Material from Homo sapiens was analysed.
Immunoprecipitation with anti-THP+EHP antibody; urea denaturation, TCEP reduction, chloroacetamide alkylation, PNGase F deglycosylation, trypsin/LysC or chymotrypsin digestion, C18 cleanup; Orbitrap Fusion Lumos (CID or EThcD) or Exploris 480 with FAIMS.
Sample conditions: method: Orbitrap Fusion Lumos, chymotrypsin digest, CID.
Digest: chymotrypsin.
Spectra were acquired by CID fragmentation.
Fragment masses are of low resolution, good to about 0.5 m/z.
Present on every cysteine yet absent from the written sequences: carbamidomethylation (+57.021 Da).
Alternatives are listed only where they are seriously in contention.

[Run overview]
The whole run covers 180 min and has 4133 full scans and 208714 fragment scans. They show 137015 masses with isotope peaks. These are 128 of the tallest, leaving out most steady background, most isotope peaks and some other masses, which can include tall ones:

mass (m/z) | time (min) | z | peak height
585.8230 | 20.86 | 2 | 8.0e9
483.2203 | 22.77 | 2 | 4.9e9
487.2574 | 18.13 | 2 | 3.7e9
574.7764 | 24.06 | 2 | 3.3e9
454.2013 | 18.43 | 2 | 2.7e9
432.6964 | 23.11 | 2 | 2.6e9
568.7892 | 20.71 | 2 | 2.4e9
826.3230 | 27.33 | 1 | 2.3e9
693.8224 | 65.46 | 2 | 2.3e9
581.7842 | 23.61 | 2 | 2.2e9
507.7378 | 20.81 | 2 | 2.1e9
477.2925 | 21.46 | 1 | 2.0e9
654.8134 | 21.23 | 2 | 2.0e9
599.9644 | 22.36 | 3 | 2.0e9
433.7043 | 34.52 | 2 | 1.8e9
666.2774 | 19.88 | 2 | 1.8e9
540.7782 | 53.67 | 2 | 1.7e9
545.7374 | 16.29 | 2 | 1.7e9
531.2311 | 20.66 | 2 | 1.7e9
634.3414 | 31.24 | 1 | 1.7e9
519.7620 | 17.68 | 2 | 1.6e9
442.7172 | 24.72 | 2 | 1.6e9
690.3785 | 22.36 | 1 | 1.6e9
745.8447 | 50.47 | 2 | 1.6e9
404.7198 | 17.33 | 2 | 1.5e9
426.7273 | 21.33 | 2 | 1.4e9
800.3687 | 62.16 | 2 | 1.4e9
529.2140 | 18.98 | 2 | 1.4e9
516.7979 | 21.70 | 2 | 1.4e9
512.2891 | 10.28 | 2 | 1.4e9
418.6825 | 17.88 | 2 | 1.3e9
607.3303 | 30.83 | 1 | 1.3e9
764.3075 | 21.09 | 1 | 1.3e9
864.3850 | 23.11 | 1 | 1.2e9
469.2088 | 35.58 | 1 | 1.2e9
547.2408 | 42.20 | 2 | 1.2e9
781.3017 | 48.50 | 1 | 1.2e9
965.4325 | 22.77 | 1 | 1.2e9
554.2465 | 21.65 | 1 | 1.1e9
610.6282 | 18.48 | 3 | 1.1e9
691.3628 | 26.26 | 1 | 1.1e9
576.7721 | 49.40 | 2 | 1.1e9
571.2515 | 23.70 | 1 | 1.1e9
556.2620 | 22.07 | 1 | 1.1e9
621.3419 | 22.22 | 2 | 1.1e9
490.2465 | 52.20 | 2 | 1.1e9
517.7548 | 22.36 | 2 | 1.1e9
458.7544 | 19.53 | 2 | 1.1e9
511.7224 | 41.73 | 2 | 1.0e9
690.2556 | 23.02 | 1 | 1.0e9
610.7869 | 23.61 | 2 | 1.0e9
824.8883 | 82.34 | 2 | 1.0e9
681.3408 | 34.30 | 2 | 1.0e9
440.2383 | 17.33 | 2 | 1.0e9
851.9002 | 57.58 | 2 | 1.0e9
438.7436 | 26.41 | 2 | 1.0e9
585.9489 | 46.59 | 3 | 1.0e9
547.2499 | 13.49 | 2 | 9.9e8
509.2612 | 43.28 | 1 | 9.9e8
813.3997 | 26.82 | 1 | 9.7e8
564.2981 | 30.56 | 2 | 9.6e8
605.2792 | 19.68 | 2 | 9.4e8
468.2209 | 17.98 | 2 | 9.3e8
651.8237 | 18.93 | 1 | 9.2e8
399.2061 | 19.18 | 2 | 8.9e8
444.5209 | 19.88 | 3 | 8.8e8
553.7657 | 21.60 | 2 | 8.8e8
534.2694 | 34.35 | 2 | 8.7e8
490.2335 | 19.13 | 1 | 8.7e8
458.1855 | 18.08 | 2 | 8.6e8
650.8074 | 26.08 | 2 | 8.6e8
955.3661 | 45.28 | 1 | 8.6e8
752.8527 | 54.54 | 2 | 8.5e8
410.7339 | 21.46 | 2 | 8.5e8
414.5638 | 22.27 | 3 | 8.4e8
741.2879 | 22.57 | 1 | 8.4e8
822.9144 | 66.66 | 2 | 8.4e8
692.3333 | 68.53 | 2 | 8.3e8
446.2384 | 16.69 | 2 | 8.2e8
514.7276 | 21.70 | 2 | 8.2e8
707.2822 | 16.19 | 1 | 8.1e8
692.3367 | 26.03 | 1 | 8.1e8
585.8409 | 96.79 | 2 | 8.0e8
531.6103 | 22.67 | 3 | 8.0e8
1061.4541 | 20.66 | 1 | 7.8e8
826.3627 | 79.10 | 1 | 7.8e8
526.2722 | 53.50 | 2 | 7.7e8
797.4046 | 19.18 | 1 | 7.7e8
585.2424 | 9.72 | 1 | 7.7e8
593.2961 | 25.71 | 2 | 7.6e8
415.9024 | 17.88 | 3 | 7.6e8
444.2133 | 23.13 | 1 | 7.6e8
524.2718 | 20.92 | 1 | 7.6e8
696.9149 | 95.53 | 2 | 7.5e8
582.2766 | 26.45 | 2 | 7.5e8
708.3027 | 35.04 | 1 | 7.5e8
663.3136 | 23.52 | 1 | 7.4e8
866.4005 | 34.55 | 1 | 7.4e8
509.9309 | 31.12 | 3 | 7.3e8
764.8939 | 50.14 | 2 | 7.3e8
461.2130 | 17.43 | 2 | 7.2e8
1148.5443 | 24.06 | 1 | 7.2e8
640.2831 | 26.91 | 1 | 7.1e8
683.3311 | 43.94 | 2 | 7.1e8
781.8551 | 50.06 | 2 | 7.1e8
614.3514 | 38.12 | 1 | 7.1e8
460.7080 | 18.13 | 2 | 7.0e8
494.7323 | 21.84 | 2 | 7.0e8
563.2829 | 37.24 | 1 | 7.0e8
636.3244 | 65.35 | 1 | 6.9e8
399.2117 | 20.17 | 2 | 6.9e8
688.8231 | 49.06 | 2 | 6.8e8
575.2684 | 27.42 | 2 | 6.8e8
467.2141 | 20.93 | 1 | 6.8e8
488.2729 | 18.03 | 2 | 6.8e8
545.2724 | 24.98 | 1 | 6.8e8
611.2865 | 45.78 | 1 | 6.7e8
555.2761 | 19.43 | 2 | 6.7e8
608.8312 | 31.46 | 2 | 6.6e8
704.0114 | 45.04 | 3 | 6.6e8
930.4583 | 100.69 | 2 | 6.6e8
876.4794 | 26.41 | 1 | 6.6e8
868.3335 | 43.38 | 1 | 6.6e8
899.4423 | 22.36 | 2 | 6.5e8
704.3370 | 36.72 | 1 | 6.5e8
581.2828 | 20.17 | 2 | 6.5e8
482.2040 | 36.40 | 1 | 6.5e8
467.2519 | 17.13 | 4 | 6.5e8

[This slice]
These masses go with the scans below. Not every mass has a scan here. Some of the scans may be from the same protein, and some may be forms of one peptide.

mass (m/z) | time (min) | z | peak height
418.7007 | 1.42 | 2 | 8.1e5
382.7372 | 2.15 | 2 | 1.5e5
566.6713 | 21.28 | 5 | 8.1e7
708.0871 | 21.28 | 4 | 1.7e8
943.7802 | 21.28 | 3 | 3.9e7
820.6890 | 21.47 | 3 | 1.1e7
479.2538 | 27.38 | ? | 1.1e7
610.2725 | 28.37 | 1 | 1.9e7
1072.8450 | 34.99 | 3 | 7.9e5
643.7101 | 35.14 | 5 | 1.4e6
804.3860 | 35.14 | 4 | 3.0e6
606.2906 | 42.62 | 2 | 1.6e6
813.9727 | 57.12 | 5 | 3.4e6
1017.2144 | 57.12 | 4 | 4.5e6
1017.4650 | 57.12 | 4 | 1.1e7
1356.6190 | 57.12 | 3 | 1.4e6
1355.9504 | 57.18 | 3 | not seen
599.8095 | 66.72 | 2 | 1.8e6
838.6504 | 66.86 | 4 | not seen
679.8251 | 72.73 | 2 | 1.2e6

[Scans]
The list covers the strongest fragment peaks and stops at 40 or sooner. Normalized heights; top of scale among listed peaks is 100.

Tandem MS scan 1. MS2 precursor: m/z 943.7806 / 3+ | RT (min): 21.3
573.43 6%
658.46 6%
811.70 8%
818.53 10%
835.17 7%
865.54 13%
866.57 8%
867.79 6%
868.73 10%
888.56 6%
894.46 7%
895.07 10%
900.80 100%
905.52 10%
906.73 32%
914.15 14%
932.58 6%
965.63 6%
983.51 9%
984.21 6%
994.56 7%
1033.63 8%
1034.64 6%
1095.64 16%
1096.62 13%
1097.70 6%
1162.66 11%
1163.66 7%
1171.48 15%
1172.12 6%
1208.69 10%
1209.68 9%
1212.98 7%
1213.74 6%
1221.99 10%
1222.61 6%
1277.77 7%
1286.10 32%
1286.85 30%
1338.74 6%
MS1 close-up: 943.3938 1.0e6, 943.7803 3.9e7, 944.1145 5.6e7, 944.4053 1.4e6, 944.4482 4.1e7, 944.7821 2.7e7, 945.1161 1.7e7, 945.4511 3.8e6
Shortlist:
1. VARETTCSKESNEELTESCETKKL - 0.90
Fragment assignments: 658.46 b6, 811.70 b14++, 818.53 b7, 865.54 y7, 866.57 y7 isotope, 888.56 b8-NH3, 905.52 b8, 994.56 y8, 1033.63 b9, 1034.64 b9 isotope, 1095.64 y9, 1096.62 y9 isotope, 1162.66 b10, 1163.66 b10 isotope, 1171.48 b20++, 1208.69 y10, 1209.68 y10 isotope, 1221.99 b21++

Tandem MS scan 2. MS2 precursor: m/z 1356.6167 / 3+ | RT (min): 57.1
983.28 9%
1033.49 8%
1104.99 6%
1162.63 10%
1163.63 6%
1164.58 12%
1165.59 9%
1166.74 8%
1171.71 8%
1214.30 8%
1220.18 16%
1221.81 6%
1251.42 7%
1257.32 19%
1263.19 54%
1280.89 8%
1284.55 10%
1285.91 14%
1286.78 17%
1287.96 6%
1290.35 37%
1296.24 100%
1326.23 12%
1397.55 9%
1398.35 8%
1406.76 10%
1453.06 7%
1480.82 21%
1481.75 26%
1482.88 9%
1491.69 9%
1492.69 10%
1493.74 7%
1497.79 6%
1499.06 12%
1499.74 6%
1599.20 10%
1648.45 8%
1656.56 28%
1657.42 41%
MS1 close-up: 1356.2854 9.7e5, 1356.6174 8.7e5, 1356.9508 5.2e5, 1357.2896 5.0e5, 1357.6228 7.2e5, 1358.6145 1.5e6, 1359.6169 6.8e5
Shortlist:
1. VARETTCSKESN[Deamidated]EELTESCETKKLGQSLDCNAEVY isolated at M+1 - 0.45
2. VARETTCSKESNEELTESCETKKLGQSLDCNAEVY isolated at M+2 - 0.25
3. VARETTCSKESNEELTESCETKKLGQ[Deamidated]SLDCNAEVY isolated at M+1 - 0.10
4. VARETTCSKESNEELTESCETKKLGQSLDCN[Deamidated]AEVY isolated at M+1 - 0.10
Fragment assignments (best match): 983.28 y8, 1033.49 b9, 1104.99 b29+++, 1162.63 b10, 1163.63 b10 isotope, 1171.71 b20++, 1220.18 b32+++, 1263.19 b33+++, 1285.91 b22++, 1296.24 b34+++, 1406.76 b24++, 1453.06 y25++, 1499.06 b26++, 1599.20 b28++, 1656.56 b29++

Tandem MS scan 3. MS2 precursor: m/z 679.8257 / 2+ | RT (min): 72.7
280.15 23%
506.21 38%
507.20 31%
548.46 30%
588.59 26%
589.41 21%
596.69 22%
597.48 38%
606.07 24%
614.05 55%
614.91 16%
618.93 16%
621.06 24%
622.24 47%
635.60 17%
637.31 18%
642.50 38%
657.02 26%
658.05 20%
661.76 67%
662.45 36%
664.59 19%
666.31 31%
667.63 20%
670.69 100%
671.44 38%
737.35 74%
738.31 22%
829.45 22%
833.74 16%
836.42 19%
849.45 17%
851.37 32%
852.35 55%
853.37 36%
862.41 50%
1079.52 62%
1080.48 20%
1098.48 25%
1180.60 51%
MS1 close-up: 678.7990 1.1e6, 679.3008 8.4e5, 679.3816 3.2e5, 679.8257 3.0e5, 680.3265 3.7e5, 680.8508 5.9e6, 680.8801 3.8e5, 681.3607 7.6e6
Shortlist:
1. FIDFVARETTC - 0.99
Fragment assignments: 280.15 y2, 622.24 b5, 666.31 y5, 670.69 precursor-H2O++, 737.35 y6, 738.31 y6 isotope, 836.42 y7, 849.45 b7, 1079.52 b9, 1098.48 y9, 1180.60 b10

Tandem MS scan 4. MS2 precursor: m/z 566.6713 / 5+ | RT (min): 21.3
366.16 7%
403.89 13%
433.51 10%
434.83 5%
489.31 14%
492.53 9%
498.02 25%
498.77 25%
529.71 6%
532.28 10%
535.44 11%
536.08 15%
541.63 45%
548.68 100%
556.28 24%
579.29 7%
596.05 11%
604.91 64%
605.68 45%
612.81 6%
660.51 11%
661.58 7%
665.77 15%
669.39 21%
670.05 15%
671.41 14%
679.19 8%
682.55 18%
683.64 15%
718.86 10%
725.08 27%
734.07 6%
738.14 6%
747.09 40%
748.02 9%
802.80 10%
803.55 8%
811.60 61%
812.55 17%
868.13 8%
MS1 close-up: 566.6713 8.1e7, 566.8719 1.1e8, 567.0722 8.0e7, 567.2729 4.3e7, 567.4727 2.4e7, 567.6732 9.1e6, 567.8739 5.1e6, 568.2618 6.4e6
Shortlist:
1. VARETTCSKESNEELTESCETKKL - 0.90
Fragment assignments: 433.51 y7++, 489.31 y4, 498.02 y8++, 541.63 b14+++, 604.91 y10++, 612.81 b16+++, 669.39 y11++, 682.55 b12++, 734.07 y12++, 747.09 b13++, 811.60 b14++, 868.13 b15++

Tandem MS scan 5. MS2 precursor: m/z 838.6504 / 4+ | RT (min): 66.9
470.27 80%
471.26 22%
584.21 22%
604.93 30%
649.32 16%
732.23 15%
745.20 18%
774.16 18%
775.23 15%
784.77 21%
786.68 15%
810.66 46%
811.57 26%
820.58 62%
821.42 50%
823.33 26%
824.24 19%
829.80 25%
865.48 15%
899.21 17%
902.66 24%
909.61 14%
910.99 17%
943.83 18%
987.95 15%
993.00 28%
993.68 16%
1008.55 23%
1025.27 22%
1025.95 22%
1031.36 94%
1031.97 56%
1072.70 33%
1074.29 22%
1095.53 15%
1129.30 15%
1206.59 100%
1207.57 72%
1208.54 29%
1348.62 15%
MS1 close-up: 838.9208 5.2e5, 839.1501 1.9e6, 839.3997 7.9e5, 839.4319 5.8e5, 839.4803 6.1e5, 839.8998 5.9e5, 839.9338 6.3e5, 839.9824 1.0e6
Against scan 4, the neutral mass is about 522.25 Da heavier. Shared peaks include scan 4's y10++. Moved by the same mass, divided by the ion's charge: scan 4's b14++ to 1072.70 (b18++ here), b15++ to 1129.30 (b19++ here).
Shortlist:
1. FIDFVARETTCSKESNEELTESCETKKL - 0.90
Fragment assignments: 604.93 y10++, 865.48 y7, 899.21 y15++, 910.99 y23+++, 943.83 b16++ or y24+++, 993.00 y25+++, 1031.36 y26+++, 1031.97 b26+++, 1072.70 b18++, 1074.29 b27+++, 1095.53 y9, 1129.30 b19++

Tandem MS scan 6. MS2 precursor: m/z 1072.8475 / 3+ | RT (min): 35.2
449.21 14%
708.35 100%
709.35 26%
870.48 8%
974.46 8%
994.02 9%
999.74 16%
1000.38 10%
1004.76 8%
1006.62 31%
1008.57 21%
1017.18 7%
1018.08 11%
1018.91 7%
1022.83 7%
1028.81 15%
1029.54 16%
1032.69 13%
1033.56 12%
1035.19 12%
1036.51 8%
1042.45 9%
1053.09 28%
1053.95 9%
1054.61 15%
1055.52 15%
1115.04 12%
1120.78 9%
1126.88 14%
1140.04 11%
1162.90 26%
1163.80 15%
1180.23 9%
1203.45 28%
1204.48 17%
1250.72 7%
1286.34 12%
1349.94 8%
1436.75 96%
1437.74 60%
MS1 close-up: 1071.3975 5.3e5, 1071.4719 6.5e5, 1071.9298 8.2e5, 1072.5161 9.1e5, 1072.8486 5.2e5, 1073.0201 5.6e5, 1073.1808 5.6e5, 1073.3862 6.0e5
Shortlist:
1. VARETTCSKESNEELTESCETKKLGQSL isolated at M+2 - 0.60
2. another sequence or form - 0.40
Fragment assignments: 999.74 b26+++, 1028.81 b27+++, 1250.72 y11, 1349.94 b23++

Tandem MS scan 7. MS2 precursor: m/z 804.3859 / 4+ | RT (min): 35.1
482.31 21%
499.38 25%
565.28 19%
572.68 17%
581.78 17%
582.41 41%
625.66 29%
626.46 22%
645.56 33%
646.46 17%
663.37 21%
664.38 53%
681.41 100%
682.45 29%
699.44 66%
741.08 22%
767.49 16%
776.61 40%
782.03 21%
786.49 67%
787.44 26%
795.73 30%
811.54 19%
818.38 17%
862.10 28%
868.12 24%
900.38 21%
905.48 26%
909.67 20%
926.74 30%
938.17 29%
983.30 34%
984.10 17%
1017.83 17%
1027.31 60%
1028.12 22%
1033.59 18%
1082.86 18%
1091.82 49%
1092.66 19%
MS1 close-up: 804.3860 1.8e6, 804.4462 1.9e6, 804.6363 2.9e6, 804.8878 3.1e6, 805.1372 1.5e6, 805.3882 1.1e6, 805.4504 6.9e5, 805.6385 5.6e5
Relative to scan 4, the neutral mass is about 385.19 Da heavier. The peaks in common include that scan's b14++ and b15++. Shifted by that mass, divided by the ion's charge: scan 4's y11++ to 862.10 (y15++ here), y12++ to 926.74 (y16++ here).
Shortlist:
1. VARETTCSKESNEELTESCETKKLGQSL - 0.99
Fragment assignments: 499.38 y5-H2O, 581.78 b10++, 645.56 y6, 646.46 y6 isotope, 741.08 y13++, 811.54 b14++, 818.38 b7, 862.10 y15++, 868.12 b15++, 900.38 b23+++, 905.48 b8, 926.74 y16++, 983.30 b17++ or y17++, 1027.31 y18++, 1033.59 b9, 1091.82 y19++

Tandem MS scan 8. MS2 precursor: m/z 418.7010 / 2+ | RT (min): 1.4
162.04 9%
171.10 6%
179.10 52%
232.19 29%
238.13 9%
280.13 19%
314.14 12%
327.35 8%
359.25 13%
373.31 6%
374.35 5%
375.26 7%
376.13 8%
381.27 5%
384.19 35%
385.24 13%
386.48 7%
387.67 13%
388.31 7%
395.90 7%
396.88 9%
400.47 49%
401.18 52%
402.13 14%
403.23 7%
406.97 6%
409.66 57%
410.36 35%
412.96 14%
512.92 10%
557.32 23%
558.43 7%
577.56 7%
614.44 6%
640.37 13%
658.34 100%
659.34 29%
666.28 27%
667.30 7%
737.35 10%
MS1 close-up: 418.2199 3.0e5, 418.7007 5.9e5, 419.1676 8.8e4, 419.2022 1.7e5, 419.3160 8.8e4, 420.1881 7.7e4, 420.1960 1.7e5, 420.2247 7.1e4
Relative to scan 3, the neutral mass is about 522.25 Da lighter. Recurring here: that scan's y2, y5 and y6. Moved by the same mass: that scan's b7 to 327.35 (b3 here), b9 to 557.32 (b5 here), b10 to 658.34 (b6 here).
Shortlist:
1. VARETTC - 0.55
2. VRAETTC - 0.40
Fragment assignments (best match): 162.04 y1-NH3, 171.10 b2, 179.10 y1, 280.13 y2, 327.35 b3, 381.27 y3, 409.66 precursor-H2O++, 557.32 b5, 558.43 b5 isotope, 640.37 b6-H2O, 658.34 b6, 659.34 b6 isotope, 666.28 y5, 667.30 y5 isotope, 737.35 y6

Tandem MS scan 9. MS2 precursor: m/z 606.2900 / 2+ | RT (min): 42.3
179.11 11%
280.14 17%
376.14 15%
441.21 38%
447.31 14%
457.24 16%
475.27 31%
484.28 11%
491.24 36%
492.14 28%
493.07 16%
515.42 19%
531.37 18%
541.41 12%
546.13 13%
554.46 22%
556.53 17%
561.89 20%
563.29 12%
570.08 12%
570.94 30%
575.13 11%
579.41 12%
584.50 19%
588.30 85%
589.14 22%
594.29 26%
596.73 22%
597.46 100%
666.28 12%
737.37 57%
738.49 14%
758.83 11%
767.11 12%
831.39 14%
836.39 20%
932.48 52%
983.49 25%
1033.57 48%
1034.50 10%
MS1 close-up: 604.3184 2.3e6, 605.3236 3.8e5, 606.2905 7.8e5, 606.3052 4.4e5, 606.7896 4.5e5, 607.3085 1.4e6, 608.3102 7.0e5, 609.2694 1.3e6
Compared with scan 3, this peptide measures about 147.07 Da lighter. Shared peaks include scan 3's y2, y5, y6 and y7. Moved by the same mass: that scan's b5 to 475.27 (b4 here), b9 to 932.48 (b8 here), b10 to 1033.57 (b9 here).
Shortlist:
1. IDFVARETTC - 0.99
Fragment assignments: 179.11 y1, 280.14 y2, 376.14 b3, 447.31 a4, 457.24 b4-H2O, 475.27 b4, 597.46 precursor-H2O++, 666.28 y5, 737.37 y6, 738.49 y6 isotope, 831.39 b7, 836.39 y7, 932.48 b8, 983.49 y8, 1033.57 b9, 1034.50 b9 isotope

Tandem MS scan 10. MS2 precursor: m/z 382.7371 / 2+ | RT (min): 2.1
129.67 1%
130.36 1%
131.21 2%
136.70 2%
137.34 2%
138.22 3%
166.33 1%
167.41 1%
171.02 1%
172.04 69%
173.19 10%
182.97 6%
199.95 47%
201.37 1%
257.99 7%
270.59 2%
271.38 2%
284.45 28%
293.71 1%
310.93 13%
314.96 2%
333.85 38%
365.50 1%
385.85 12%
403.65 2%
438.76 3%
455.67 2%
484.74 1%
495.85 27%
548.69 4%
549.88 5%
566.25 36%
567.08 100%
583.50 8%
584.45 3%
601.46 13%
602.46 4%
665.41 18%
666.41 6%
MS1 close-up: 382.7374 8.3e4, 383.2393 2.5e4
Shortlist:
1. VVAGKKY - 0.90
Fragment assignments: 566.25 y5, 583.50 b6, 584.45 b6 isotope, 665.41 y6, 666.41 y6 isotope

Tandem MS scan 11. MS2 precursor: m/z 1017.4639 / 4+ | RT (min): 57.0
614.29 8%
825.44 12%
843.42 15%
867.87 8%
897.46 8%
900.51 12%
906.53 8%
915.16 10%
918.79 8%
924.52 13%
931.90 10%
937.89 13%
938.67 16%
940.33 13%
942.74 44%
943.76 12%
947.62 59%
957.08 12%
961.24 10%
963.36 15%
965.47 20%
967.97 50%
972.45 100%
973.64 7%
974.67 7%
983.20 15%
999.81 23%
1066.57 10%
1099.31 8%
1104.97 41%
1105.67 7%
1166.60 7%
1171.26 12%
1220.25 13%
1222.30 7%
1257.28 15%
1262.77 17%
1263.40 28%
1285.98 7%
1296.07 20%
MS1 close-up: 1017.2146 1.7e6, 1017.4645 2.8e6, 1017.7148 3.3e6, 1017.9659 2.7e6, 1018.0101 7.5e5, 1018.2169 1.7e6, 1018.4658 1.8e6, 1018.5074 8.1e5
Shortlist:
1. VARETTCSKESNEELTESCETKKLGQSLDCNAEVY isolated at M+1 - 0.80
2. another sequence or form - 0.20
Fragment assignments: 867.87 b15++, 937.89 b24+++, 957.08 b25+++, 965.47 y8-H2O, 983.20 b17++ or y8, 1104.97 b29+++, 1166.60 y20++, 1171.26 b20++, 1262.77 b33+++, 1285.98 b22++

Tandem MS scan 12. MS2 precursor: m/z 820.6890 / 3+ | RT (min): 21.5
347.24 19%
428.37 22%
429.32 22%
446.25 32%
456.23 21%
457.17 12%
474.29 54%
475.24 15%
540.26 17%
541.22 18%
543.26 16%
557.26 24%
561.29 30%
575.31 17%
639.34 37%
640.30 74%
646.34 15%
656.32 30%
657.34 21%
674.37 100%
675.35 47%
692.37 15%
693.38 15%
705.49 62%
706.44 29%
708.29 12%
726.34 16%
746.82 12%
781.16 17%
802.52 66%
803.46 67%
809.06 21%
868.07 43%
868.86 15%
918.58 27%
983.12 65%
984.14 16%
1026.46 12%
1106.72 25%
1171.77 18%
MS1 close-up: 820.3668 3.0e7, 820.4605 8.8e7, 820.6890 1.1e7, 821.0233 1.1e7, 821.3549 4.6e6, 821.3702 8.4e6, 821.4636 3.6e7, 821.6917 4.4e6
Shortlist:
1. VARETTCSKESNEELTESCET - 0.90
Fragment assignments: 456.23 b4, 540.26 b5-NH3, 557.26 b5, 640.30 b6-H2O, 708.29 y6-H2O, 726.34 y6, 746.82 b13++, 781.16 b20+++, 802.52 b14-H2O++, 868.07 b15++, 918.58 b16++, 983.12 b17++, 1026.46 b18++, 1106.72 b19++

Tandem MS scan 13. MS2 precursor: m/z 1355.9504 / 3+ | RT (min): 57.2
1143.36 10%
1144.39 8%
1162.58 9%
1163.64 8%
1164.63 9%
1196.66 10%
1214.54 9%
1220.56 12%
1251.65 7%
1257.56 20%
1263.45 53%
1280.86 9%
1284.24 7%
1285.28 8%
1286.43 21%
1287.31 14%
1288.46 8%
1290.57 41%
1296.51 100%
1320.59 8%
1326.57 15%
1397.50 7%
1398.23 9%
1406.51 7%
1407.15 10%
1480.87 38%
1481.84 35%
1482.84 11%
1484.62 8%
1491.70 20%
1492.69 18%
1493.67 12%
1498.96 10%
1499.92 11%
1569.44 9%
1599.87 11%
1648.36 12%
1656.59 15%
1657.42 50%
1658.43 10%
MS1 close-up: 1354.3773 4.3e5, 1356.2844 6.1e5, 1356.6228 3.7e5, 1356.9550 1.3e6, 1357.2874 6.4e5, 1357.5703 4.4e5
Shortlist:
1. VARETTCSKESNEELTESCETKKLGQSLDCNAEVY - 0.60
2. another sequence or form - 0.40
Fragment assignments: 1162.58 b10, 1163.64 b10 isotope, 1406.51 b24++, 1498.96 b26++, 1656.59 b29++

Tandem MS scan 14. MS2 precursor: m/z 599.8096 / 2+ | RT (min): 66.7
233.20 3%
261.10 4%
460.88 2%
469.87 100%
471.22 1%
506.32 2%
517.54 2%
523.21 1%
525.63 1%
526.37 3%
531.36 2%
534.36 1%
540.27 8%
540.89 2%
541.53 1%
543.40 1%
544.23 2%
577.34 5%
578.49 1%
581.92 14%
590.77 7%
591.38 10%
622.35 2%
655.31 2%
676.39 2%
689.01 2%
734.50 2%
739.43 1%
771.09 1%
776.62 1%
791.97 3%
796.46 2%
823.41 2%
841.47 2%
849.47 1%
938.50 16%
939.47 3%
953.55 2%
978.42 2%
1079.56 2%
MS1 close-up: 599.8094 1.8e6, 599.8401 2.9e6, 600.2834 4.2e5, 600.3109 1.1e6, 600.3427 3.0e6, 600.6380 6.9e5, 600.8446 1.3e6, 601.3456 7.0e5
Against scan 3, the neutral mass is about 160.03 Da lighter. The peaks in common include scan 3's b5, b7 and b9. Shifted by that mass: scan 3's y6 to 577.34 (y5 here), y9 to 938.50 (y8 here).
Shortlist:
1. FIDFVARETT - 0.99
Fragment assignments: 233.20 a2, 261.10 b2, 469.87 y8++, 526.37 y9++, 540.27 b9++, 577.34 y5, 578.49 y5 isotope, 590.77 precursor-H2O++, 622.35 b5, 849.47 b7, 938.50 y8, 939.47 y8 isotope, 978.42 b8, 1079.56 b9

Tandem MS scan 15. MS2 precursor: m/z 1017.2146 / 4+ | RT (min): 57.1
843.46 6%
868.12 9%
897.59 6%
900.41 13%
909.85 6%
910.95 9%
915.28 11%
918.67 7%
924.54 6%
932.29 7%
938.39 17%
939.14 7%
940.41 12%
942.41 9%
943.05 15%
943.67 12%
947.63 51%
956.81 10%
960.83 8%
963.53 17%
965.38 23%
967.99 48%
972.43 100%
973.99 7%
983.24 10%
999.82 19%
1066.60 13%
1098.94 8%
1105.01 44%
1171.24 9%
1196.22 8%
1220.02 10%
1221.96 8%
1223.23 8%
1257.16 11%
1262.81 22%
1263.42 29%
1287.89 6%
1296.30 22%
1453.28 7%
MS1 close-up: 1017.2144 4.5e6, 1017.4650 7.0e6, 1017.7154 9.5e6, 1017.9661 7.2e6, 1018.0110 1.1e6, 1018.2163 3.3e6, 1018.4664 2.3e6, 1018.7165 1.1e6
Against scan 7, this peptide measures about 851.31 Da heavier. Shared peaks include that scan's b15++ and b23+++. Shifted by that mass, divided by the ion's charge: that scan's y15++ to 1287.89 (y22++ here).
Shortlist:
1. VARETTCSKESNEELTESCETKKLGQSLDCNAEVY - 0.90
Fragment assignments: 868.12 b15++, 900.41 b23+++, 918.67 b16++, 965.38 y8-H2O, 973.99 b17-H2O++, 983.24 b17++ or y8, 1105.01 b29+++, 1171.24 b20++, 1196.22 b31+++, 1221.96 b21++, 1223.23 y21++, 1262.81 b33+++, 1287.89 y22++

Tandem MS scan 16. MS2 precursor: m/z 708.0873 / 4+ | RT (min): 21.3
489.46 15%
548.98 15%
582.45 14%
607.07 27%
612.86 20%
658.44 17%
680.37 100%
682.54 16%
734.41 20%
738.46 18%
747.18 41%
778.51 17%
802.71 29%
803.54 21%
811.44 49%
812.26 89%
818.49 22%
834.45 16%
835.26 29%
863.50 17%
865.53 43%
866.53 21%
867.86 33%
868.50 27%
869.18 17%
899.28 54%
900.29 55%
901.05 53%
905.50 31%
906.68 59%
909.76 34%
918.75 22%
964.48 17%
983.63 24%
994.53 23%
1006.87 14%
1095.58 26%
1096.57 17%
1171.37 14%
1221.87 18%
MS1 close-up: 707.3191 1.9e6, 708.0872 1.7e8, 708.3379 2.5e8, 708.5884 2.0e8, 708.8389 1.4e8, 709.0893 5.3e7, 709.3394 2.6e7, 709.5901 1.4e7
Same neutral mass as scan 4, at another charge and at about the same time. Recurring here: scan 4's b12++, b13++, b14++, b15++, b16+++ and y4.
Shortlist:
1. VARETTCSKESNEELTESCETKKL - 0.99
Fragment assignments: 489.46 y4, 612.86 b16+++, 658.44 b6, 682.54 b12++, 747.18 b13++, 778.51 y6, 811.44 b14++, 818.49 b7, 834.45 y14++, 865.53 y7, 866.53 y7 isotope, 867.86 b15++, 899.28 y15++, 900.29 b23+++, 905.50 b8, 918.75 b16++, 994.53 y8, 1006.87 y17++, 1095.58 y9, 1096.57 y9 isotope, 1171.37 b20++, 1221.87 b21++

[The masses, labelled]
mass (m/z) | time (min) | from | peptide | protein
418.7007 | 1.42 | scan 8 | VARETTC (uncertain) | KNG1, if the peptide is right
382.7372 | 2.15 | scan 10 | VVAGKKY | KNG1
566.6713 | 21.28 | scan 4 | VARETTCSKESNEELTESCETKKL | KNG1
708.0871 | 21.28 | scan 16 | VARETTCSKESNEELTESCETKKL | KNG1
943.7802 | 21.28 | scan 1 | VARETTCSKESNEELTESCETKKL | KNG1
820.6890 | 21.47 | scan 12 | VARETTCSKESNEELTESCET | KNG1
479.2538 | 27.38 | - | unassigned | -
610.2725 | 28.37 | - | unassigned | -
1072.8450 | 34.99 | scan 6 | VARETTCSKESNEELTESCETKKLGQSL isolated at M+2 (uncertain) | KNG1, if the peptide is right
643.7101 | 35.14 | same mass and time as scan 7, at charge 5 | VARETTCSKESNEELTESCETKKLGQSL | KNG1
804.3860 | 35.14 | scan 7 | VARETTCSKESNEELTESCETKKLGQSL | KNG1
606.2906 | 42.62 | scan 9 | IDFVARETTC | KNG1
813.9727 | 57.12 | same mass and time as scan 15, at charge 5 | VARETTCSKESNEELTESCETKKLGQSLDCNAEVY | KNG1
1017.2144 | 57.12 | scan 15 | VARETTCSKESNEELTESCETKKLGQSLDCNAEVY | KNG1
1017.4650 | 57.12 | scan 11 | VARETTCSKESNEELTESCETKKLGQSLDCNAEVY isolated at M+1 (uncertain) | KNG1, if the peptide is right
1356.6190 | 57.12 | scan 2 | VARETTCSKESN[Deamidated]EELTESCETKKLGQSLDCNAEVY isolated at M+1 (uncertain) | KNG1
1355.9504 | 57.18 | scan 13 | VARETTCSKESNEELTESCETKKLGQSLDCNAEVY (uncertain) | KNG1, if the peptide is right
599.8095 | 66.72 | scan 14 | FIDFVARETT | KNG1
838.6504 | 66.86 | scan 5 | FIDFVARETTCSKESNEELTESCETKKL | KNG1
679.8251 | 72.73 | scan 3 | FIDFVARETTC | KNG1

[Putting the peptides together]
- Scans 1, 2, 3, 4, 5, 7, 9, 10, 12, 14, 15 and 16: 9 peptides of Kininogen-1 (KNG1, P01042). These scans cover residues 311-356 of its 644 residues. Scans 6, 8, 11 and 13 may belong here too.